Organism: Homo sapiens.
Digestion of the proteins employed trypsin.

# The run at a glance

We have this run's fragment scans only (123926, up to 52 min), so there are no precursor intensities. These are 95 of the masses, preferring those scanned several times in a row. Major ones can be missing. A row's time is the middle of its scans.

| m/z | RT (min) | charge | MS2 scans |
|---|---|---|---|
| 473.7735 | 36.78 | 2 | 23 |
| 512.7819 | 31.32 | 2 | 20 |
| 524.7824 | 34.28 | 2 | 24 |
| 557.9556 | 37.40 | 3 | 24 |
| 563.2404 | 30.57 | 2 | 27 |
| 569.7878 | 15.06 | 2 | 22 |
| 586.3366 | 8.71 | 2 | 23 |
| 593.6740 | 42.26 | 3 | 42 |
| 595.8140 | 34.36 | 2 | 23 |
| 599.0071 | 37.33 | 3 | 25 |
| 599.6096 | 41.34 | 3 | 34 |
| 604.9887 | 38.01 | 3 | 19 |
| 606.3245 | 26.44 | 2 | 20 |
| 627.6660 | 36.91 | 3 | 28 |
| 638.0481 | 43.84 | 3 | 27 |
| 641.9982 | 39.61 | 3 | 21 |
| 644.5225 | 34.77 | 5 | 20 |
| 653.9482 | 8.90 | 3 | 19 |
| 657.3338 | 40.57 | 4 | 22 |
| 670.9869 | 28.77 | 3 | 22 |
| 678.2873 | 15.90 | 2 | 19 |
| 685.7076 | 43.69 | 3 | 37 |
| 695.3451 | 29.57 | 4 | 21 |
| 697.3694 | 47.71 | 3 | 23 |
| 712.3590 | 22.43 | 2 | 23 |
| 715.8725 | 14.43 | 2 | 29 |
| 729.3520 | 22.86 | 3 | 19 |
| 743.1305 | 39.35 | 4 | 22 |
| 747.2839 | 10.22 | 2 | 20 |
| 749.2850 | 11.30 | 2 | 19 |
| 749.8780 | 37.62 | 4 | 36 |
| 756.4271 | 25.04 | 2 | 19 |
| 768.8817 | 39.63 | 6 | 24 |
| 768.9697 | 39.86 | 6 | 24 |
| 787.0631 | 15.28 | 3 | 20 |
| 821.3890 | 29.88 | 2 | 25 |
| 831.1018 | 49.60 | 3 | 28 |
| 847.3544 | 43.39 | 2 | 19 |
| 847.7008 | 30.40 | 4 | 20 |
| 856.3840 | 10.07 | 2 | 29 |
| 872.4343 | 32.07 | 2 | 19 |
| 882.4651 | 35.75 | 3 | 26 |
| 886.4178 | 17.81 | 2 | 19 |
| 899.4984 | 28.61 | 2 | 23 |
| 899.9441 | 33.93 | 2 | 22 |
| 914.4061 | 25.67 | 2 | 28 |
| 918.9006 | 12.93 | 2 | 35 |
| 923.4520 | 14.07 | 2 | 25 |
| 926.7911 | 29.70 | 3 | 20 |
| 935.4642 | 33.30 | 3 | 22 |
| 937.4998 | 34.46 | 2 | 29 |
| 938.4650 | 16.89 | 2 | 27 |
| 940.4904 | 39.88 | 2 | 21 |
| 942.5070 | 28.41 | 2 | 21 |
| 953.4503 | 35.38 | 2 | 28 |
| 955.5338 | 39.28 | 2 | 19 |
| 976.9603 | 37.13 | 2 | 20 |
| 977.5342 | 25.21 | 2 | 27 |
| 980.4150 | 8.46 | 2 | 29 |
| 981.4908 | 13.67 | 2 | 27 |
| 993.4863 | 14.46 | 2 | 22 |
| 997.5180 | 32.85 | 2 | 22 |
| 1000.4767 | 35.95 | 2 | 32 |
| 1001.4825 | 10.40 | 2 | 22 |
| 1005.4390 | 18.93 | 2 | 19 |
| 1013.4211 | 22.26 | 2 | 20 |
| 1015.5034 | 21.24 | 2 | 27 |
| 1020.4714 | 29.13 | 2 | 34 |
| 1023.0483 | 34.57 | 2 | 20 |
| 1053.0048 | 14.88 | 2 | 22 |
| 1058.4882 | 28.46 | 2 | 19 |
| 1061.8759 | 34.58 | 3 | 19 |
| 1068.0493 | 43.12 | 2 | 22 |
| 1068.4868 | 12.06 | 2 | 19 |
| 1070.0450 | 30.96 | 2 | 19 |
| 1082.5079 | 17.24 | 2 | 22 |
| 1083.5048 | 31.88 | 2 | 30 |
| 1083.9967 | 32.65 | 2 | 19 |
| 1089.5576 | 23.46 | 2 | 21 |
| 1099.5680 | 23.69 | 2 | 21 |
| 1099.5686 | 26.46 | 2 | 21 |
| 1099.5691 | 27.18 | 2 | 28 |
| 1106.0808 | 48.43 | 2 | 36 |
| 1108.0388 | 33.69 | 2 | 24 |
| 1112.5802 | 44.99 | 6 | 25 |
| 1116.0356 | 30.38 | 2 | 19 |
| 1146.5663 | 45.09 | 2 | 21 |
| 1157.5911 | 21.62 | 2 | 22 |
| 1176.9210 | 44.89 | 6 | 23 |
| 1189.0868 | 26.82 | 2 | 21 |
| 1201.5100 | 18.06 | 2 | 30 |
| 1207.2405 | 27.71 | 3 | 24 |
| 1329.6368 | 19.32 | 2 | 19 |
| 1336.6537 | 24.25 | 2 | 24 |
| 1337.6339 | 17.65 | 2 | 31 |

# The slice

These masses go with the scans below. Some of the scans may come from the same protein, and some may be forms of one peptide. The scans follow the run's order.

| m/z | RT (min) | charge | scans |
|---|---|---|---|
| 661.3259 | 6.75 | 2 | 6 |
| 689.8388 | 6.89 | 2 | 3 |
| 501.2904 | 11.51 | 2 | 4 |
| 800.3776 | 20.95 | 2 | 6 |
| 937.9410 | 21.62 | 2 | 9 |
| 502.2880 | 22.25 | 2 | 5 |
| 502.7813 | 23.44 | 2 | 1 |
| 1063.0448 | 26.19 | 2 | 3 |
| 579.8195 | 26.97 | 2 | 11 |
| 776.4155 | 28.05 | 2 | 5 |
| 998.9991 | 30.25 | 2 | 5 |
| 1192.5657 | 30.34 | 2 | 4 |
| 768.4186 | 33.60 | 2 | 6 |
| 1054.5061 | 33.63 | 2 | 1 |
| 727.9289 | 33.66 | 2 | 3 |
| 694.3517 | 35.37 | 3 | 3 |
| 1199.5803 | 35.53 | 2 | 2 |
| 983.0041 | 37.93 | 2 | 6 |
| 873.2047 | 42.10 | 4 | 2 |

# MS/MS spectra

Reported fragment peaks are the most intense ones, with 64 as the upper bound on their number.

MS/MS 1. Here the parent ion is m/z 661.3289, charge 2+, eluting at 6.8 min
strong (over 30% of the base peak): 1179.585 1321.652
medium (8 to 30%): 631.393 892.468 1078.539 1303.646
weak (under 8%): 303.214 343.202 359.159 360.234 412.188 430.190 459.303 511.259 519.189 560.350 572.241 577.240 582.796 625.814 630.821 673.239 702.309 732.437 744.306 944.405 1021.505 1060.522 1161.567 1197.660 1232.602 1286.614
Sequence: AATGEC[Carbamidomethyl]TATVGKR [high]
Source protein: Kininogen-1 (KNG1, P01042)
Peak annotations: 303.214: y2; 343.202: y3-NH3; 359.159: internal-ATGE; 360.234: y3; 412.188: b5-H2O; 430.190: b5; 459.303: y4; 511.259: y9++; 560.350: y5; 625.814: y12++; 631.393: y6; 732.437: y7; 744.306: b8-H2O; 892.468: y8; 944.405: b10-H2O; 1021.505: y9; 1060.522: y10-H2O; 1078.539: y10; 1161.567: y11-H2O; 1179.585: y11; 1232.602: y12-H2O; 1321.652: parent

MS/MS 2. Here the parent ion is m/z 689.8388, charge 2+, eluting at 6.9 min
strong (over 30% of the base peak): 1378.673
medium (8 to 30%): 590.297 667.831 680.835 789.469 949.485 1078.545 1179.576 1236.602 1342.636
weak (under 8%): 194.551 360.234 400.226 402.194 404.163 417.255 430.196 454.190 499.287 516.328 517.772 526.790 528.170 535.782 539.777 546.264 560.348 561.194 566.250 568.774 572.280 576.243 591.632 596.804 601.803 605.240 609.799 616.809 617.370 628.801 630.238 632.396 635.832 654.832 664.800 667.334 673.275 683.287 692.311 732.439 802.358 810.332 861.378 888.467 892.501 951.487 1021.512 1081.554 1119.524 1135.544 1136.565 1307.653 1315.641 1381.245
Compared with scan 1, this peptide measures about 57.02 Da heavier. Shared peaks include scan 1's b5. Moved by the same mass: scan 1's y2 to 360.234, y3 to 417.255, y4 to 516.328, y5 to 617.370, y7 to 789.469.
Sequence: AATGEC[Carbamidomethyl]TATVGK[Carbamidomethyl]R [medium]
Source protein: Kininogen-1 (KNG1, P01042), if the peptide is right
Peak annotations: 360.234: y2; 400.226: y3-NH3; 417.255: y3; 430.196: b5; 516.328: y4; 539.777: y9++; 609.799: y11-H2O++; 617.370: y5; 680.835: parent-H2O++; 789.469: y7; 949.485: y8; 1078.545: y9; 1135.544: y10; 1236.602: y11; 1307.653: y12; 1378.673: parent

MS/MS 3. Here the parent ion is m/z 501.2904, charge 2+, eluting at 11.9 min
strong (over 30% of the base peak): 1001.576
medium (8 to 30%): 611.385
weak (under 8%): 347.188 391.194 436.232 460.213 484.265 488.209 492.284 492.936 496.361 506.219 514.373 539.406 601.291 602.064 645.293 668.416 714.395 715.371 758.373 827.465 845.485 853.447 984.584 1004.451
Sequence: LLLRDTDR [fairly high]
Source protein: Inter-alpha-trypsin inhibitor heavy chain H4 (ITIH4, Q14624)
Peak annotations: 391.194: y3; 436.232: y7-NH3++; 488.209: y4-H2O; 492.284: parent-H2O++; 496.361: b4; 506.219: y4; 611.385: b5; 645.293: y5-NH3; 758.373: y6-NH3; 827.465: b7; 1001.576: parent

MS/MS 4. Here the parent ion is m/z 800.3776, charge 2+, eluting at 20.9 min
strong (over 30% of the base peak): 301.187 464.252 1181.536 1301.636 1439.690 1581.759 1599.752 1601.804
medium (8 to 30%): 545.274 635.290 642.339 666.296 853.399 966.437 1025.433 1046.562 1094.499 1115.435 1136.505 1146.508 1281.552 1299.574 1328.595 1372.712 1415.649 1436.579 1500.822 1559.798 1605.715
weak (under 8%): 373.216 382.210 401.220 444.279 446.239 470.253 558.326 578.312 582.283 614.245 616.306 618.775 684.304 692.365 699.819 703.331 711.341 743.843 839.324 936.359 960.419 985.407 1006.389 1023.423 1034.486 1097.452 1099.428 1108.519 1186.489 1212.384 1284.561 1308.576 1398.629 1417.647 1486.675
Sequence: IASFSQNC[Carbamidomethyl]DIYPGK [high]
Source protein: Kininogen-1 (KNG1, P01042)
Peak annotations: 301.187: y3; 401.220: b4-H2O; 446.239: y4-H2O; 464.252: y4; 616.306: b6-H2O; 692.365: y6; 699.819: y12-NH3++; 743.843: y13++; 966.437: y8; 1006.389: b9-NH3; 1023.423: b9; 1094.499: y9; 1108.519: a10; 1136.505: b10; 1181.536: y10; 1281.552: b11-H2O; 1299.574: b11; 1328.595: y11; 1398.629: y12-NH3; 1415.649: y12; 1486.675: y13; 1599.752: parent

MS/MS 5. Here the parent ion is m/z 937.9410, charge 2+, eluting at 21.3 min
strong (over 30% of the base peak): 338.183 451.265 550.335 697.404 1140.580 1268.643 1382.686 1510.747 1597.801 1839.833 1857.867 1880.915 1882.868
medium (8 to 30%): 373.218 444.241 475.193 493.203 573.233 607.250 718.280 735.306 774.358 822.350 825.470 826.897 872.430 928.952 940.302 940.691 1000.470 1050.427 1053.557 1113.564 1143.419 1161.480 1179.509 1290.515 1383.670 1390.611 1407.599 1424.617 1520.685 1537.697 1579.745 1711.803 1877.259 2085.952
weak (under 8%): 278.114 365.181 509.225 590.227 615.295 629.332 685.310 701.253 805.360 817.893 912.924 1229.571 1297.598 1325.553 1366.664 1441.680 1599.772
Sequence: YNSQNQSNNQFVLYR [high]
Source protein: Kininogen-1 (KNG1, P01042)
Peak annotations: 278.114: b2; 338.183: y2; 451.265: y3; 475.193: b4-H2O; 493.203: b4; 550.335: y4; 590.227: b5-NH3; 607.250: b5; 697.404: y5; 718.280: b6-NH3; 735.306: b6; 822.350: b7; 825.470: y6; 928.952: parent-H2O++; 1050.427: b9; 1053.557: y8; 1140.580: y9; 1268.643: y10; 1325.553: b11; 1382.686: y11; 1407.599: b12-NH3; 1424.617: b12; 1510.747: y12; 1520.685: b13-NH3; 1537.697: b13; 1579.745: y13-H2O; 1597.801: y13; 1711.803: y14

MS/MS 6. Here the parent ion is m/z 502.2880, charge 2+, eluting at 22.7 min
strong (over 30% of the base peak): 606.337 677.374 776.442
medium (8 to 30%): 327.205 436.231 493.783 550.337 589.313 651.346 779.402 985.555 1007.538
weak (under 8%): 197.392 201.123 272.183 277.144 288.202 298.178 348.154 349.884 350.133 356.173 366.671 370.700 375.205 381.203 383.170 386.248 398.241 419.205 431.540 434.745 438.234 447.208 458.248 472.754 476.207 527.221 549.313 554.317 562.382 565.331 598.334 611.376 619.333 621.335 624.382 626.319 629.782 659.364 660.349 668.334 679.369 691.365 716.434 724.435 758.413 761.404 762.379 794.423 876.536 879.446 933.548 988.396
Sequence: QVVAGLNFR [high]
Source protein: Kininogen-1 (KNG1, P01042)
Peak annotations: 327.205: b3; 375.205: internal-LNF; 398.241: b4; 419.205: y3-NH3; 436.231: y3; 438.234: b5-NH3; 549.313: y4; 550.337: b6-H2O; 589.313: y5-NH3; 606.337: y5; 660.349: y6-NH3; 677.374: y6; 776.442: y7

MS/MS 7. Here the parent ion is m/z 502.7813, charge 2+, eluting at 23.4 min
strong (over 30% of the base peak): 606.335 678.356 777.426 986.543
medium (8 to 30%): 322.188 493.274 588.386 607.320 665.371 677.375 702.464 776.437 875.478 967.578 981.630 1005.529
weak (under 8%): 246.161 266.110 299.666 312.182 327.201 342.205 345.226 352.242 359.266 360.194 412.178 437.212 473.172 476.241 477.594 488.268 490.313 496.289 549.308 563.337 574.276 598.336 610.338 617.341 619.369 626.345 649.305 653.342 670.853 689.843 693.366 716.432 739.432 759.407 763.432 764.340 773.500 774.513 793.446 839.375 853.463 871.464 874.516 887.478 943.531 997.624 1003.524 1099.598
Compared with scan 6, the neutral mass is about 0.99 Da heavier. The peaks in common include that scan's b3. Shifted by that mass: scan 6's y3 to 437.212, y5 to 607.320, y6 to 678.356, y7 to 777.426.
Sequence: QVVAGLN[Deamidated]FR [fairly high]
Source protein: Kininogen-1 (KNG1, P01042)
Peak annotations: 322.188: y2; 327.201: b3; 437.212: y3; 607.320: y5; 678.356: y6; 777.426: y7

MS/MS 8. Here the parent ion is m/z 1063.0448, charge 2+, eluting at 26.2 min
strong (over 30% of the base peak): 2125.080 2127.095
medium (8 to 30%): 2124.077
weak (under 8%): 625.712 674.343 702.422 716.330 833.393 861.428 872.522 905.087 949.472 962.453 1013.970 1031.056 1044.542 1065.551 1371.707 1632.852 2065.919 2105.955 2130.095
Sequence: KIYPTVNC[Carbamidomethyl]QPLGM[Oxidation]ISLM[Oxidation]K [low]
Source protein: Kininogen-1 (KNG1, P01042), if the peptide is right
Peak annotations: 702.422: b6; 1371.707: b12; 2125.080: parent

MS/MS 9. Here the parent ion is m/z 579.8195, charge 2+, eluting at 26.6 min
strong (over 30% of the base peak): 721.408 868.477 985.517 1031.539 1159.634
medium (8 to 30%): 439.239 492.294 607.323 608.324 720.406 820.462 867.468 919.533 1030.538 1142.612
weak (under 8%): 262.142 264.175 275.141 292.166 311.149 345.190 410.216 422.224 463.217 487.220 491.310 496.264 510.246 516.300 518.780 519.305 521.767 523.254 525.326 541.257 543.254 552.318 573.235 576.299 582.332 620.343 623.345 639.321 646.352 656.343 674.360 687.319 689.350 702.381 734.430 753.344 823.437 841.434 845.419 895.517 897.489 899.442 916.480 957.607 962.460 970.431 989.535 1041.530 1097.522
Sequence: KYFIDFVAR [high]
Source protein: Kininogen-1 (KNG1, P01042)
Peak annotations: 264.175: a2; 275.141: b2-NH3; 292.166: b2; 439.239: b3; 492.294: y4; 552.318: b4; 607.323: y5; 720.406: y6; 867.468: y7; 1030.538: y8

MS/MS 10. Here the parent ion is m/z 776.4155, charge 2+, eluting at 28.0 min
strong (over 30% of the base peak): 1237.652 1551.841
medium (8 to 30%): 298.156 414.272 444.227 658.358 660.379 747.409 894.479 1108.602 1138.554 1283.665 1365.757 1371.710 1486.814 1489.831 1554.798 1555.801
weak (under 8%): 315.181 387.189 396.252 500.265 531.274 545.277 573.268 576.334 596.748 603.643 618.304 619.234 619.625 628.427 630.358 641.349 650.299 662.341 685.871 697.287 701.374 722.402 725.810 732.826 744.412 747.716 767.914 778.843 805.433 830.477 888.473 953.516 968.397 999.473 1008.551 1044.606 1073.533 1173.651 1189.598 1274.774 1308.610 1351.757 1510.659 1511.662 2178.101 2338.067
Sequence: WKETLFSVM[Oxidation]PGLK [high]
Source protein: Inter-alpha-trypsin inhibitor heavy chain H4 (ITIH4, Q14624)
Peak annotations: 298.156: b2-NH3; 315.181: b2; 414.272: y4; 444.227: b3; 545.277: b4; 618.304: b10++; 658.358: b5; 660.379: y6; 747.409: y7; 767.914: parent-NH3++; 805.433: b6; 830.477: y8-CH4SO; 894.479: y8; 1044.606: y10-CH4SO; 1108.602: y10; 1138.554: b9; 1173.651: y11-CH4SO; 1237.652: y11; 1365.757: y12

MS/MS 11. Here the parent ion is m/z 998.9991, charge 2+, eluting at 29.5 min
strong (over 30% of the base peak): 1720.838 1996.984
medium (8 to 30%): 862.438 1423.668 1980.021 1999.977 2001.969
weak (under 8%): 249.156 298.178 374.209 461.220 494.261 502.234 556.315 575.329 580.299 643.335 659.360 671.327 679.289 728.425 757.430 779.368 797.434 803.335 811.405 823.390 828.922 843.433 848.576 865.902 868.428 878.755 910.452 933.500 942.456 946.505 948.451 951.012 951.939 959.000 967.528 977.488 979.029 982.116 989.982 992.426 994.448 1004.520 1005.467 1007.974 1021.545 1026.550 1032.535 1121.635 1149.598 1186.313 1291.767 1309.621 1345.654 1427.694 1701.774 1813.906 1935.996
Sequence: IYPTVNC[Carbamidomethyl]QPLGM[Oxidation]ISLM[Oxidation]K [high]
Source protein: Kininogen-1 (KNG1, P01042)
Peak annotations: 249.156: a2; 298.178: internal-PTV; 374.209: b3; 494.261: y4; 556.315: b5-H2O; 811.405: y7; 910.452: y16-CH4SO++; 942.456: y16++; 989.982: parent-H2O++; 1004.520: y9-NH3; 1021.545: y9; 1149.598: y10; 1309.621: y11; 1423.668: y12; 1720.838: y15; 1996.984: parent

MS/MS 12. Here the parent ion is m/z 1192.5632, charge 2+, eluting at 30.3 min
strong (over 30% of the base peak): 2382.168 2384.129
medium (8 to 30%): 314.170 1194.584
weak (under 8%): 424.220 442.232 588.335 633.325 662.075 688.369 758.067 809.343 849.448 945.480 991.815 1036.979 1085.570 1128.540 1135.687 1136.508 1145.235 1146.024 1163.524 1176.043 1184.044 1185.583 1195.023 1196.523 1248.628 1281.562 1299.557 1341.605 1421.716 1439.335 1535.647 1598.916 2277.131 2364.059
Relative to scan 4, the neutral mass is about 784.37 Da heavier. The peaks in common include that scan's b10 and b11. Shifted by that mass: scan 4's y3 to 1085.570 (y10 here), y4 to 1248.628 (y11 here).
Sequence: IASFSQNC[Carbamidomethyl]DIYPGKDFVQPPT [fairly high]
Source protein: Kininogen-1 (KNG1, P01042)
Peak annotations: 314.170: y3; 424.220: y4-H2O; 442.232: y4; 688.369: y6; 1085.570: y10; 1136.508: b10; 1184.044: parent-NH3++; 1248.628: y11; 1281.562: b11-H2O; 1299.557: b11; 2384.129: parent

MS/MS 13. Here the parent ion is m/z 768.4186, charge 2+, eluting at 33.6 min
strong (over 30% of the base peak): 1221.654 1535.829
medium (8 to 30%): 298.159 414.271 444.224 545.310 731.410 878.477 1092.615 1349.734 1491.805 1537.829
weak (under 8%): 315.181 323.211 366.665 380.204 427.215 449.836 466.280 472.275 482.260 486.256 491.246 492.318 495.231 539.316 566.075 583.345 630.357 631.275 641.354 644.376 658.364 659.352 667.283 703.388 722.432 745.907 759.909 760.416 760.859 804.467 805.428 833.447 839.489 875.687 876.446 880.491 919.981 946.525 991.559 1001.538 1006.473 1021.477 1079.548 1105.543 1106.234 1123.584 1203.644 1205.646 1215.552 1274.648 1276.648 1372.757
Compared with scan 10, this peptide measures about 15.99 Da lighter. Shared peaks include that scan's b2, b3, b5, b6 and y4. Shifted by that mass: that scan's y6 to 644.376, y7 to 731.410, y8 to 878.477, y10 to 1092.615, y11 to 1221.654.
Sequence: WKETLFSVMPGLK [high]
Source protein: Inter-alpha-trypsin inhibitor heavy chain H4 (ITIH4, Q14624)
Peak annotations: 298.159: b2-NH3; 315.181: b2; 414.271: y4; 444.224: b3; 472.275: internal-KETL; 491.246: internal-ETLF; 545.310: y5; 630.357: a5; 644.376: y6; 658.364: b5; 731.410: y7; 759.909: parent-NH3++; 805.428: b6; 878.477: y8; 991.559: y9; 1092.615: y10; 1105.543: b9-NH3; 1203.644: y11-H2O; 1221.654: y11; 1276.648: b11; 1349.734: y12; 1535.829: parent

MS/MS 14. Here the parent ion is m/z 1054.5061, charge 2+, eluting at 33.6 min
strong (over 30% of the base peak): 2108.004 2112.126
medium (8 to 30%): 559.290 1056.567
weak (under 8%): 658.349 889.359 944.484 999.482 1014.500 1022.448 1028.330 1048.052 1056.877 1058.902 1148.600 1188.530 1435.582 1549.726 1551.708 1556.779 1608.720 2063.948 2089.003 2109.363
Sequence: LGQ[Deamidated]SLDC[Carbamidomethyl]NAEVYVVPWEK [low]; else LGQSLDC[Carbamidomethyl]N[Deamidated]AEVYVVPWEK [very low]
The peaks do not settle the modification site.
Source protein: Kininogen-1 (KNG1, P01042)
Peak annotations for the first candidate: 559.290: y4; 658.349: y5; 889.359: b8; 1148.600: y9; 1188.530: b11; 1549.726: b14; 1608.720: y13; 2108.004: parent

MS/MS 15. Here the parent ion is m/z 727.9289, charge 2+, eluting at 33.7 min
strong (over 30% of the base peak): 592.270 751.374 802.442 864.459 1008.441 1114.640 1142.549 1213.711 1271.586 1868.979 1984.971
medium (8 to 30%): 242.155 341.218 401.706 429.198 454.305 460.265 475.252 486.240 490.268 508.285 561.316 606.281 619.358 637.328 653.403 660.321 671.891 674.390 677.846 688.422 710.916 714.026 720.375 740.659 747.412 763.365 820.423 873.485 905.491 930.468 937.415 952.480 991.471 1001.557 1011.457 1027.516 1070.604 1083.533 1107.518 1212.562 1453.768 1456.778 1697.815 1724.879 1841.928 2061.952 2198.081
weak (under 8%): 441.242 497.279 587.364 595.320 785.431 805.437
Sequence: LQVLQAQLTWVR [high]
Source protein: Macrophage receptor MARCO (MARCO, Q9UEW3)
Peak annotations: 341.218: b3; 454.305: b4; 460.265: y3; 561.316: y4; 653.403: b6; 674.390: y5; 785.431: y6-NH3; 802.442: y6; 873.485: y7; 1001.557: y8; 1114.640: y9; 1213.711: y10

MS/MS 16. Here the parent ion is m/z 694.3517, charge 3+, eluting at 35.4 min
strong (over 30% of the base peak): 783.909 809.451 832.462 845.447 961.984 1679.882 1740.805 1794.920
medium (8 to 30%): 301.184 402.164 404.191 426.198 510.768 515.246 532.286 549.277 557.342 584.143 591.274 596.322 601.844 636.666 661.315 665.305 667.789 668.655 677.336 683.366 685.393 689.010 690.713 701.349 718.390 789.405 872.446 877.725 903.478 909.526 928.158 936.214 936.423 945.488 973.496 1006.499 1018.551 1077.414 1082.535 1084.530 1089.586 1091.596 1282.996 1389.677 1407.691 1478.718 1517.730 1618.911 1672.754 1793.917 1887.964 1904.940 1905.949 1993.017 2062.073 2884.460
Sequence: ASQSISSWLAW[Oxidation]YQQKPGK [very low]; else ASQSISSW[Oxidation]LAWYQQKPGK [very low]
The peaks do not settle the modification site.
Source protein: Immunoglobulin kappa variable 1-5 (IGKV1-5, P01602), if the peptide is right
Peak annotations for the first candidate: 301.184: y3; 557.342: y5; 661.315: b7; 685.393: y6; 789.405: y13-NH3++; 845.447: y14-H2O++; 961.984: y16++; 1794.920: y15; 1904.940: y16-H2O; 1905.949: y16-NH3; 1993.017: y17-NH3

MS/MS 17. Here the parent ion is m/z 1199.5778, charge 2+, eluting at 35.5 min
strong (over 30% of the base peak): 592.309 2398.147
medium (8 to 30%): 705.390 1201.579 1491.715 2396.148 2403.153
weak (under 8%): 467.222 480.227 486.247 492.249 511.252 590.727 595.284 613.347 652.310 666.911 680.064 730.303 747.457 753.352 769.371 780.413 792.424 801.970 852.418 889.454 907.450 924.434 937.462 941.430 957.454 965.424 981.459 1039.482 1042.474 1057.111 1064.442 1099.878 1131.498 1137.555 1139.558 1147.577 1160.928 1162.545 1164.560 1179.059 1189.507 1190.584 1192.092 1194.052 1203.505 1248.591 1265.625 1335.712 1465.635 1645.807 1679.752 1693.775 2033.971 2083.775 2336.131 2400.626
Sequence: [Gln->pyro-Glu]-QGPVNLLSDPEQGVEVTGQYER [high]
Source protein: Inter-alpha-trypsin inhibitor heavy chain H4 (ITIH4, Q14624)
Peak annotations: 467.222: y3; 511.252: internal-PEQGV; 592.309: b6; 595.284: y4; 652.310: y5; 705.390: b7; 753.352: y6; 792.424: b8; 852.418: y7; 889.454: b9-H2O; 907.450: b9; 981.459: y8; 1137.555: y10; 1190.584: parent-H2O++; 1248.591: y11-NH3; 1265.625: y11; 1491.715: y13; 1645.807: b16; 1693.775: y15; 2033.971: y18; 2398.147: parent

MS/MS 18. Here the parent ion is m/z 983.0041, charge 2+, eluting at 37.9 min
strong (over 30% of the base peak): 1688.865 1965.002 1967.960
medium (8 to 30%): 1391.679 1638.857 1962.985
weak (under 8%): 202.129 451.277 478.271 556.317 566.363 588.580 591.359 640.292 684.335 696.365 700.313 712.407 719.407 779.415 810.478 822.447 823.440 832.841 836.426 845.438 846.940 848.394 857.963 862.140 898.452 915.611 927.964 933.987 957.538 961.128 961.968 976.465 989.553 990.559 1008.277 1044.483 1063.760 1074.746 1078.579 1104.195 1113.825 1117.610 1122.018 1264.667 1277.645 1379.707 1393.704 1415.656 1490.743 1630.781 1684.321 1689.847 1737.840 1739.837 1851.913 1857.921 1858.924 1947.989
Relative to scan 11, this peptide measures about 31.99 Da lighter. Shifted by that mass: that scan's y7 to 779.415, y9 to 989.553, y10 to 1117.610, y11 to 1277.645, y12 to 1391.679.
Sequence: IYPTVNC[Carbamidomethyl]QPLGMISLMK [high]
Source protein: Kininogen-1 (KNG1, P01042)
Peak annotations: 478.271: y4; 556.317: b5-H2O; 591.359: y5; 700.313: internal-PTVNC[Carbamidomethyl]Q; 779.415: y7; 836.426: y15-NH3++; 848.394: b7; 976.465: b8; 989.553: y9; 990.559: y9 13C; 1117.610: y10; 1277.645: y11; 1391.679: y12; 1490.743: y13; 1688.865: y15; 1851.913: y16; 1965.002: parent

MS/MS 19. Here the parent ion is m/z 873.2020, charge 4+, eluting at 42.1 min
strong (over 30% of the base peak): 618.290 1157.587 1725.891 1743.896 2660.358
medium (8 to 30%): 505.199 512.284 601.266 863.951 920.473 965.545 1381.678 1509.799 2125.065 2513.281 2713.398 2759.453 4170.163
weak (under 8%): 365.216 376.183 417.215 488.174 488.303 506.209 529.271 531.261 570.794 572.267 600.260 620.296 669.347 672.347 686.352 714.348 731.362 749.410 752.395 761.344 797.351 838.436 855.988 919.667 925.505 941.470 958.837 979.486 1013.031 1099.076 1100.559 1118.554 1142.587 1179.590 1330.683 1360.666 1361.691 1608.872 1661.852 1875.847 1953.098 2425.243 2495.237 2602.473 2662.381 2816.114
Sequence: DQFNLIVFSTEATQWRPSLVPASAEN[Deamidated]VNKAR [low]; else DQFNLIVFSTEATQWRPSLVPASAENVN[Deamidated]KAR [very low]
The peaks do not settle the modification site.
Source protein: Inter-alpha-trypsin inhibitor heavy chain H4 (ITIH4, Q14624), if the peptide is right
Peak annotations for the first candidate: 488.174: b4-NH3; 488.303: y4; 505.199: b4; 570.794: y11-NH3++; 601.266: b5-NH3; 618.290: b5; 714.348: b6-NH3; 731.362: b6; 838.436: y23+++; 920.473: y25+++; 1157.587: y11; 1330.683: y24++; 2495.237: y23-H2O; 2513.281: y23; 2660.358: y24; 2759.453: y25

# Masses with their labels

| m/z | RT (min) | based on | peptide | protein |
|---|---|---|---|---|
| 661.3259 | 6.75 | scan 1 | AATGEC[Carbamidomethyl]TATVGKR | KNG1 |
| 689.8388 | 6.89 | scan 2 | AATGEC[Carbamidomethyl]TATVGK[Carbamidomethyl]R (uncertain) | KNG1, if the peptide is right |
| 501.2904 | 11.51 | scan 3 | LLLRDTDR | ITIH4 |
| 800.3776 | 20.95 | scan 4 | IASFSQNC[Carbamidomethyl]DIYPGK | KNG1 |
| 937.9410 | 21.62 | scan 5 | YNSQNQSNNQFVLYR | KNG1 |
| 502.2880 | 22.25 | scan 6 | QVVAGLNFR | KNG1 |
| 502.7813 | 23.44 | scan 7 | QVVAGLN[Deamidated]FR | KNG1 |
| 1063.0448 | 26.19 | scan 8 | KIYPTVNC[Carbamidomethyl]QPLGM[Oxidation]ISLM[Oxidation]K (uncertain) | KNG1, if the peptide is right |
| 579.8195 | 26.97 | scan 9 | KYFIDFVAR | KNG1 |
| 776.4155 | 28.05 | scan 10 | WKETLFSVM[Oxidation]PGLK | ITIH4 |
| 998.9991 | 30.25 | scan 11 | IYPTVNC[Carbamidomethyl]QPLGM[Oxidation]ISLM[Oxidation]K | KNG1 |
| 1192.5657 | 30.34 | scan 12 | IASFSQNC[Carbamidomethyl]DIYPGKDFVQPPT | KNG1 |
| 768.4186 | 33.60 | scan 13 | WKETLFSVMPGLK | ITIH4 |
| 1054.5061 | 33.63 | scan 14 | LGQ[Deamidated]SLDC[Carbamidomethyl]NAEVYVVPWEK (site uncertain) | KNG1 |
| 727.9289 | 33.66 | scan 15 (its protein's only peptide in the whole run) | LQVLQAQLTWVR | MARCO (rests on one peptide) |
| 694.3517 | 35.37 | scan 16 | ASQSISSWLAW[Oxidation]YQQKPGK (only a guess) | IGKV1-5, if the peptide is right |
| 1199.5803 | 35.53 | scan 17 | [Gln->pyro-Glu]-QGPVNLLSDPEQGVEVTGQYER | ITIH4 |
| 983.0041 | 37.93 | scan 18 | IYPTVNC[Carbamidomethyl]QPLGMISLMK | KNG1 |
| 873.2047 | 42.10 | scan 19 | DQFNLIVFSTEATQWRPSLVPASAEN[Deamidated]VNKAR (only a guess) | ITIH4, if the peptide is right |

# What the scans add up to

- Scans 1, 4, 5, 6, 7, 9, 11, 12, 14 and 18: 8 peptides of Kininogen-1 (KNG1, P01042). These scans cover residues 44-58, 102-114, 188-196, 241-261, 316-324, 345-362 and 364-380 of its 644 residues. Scans 2 and 8 may belong here too.
- Scans 3, 10, 13 and 17: 3 peptides of Inter-alpha-trypsin inhibitor heavy chain H4 (ITIH4, Q14624). These scans cover residues 754-775, 814-826 and 859-866 of its 930 residues. Scan 19 may belong here too.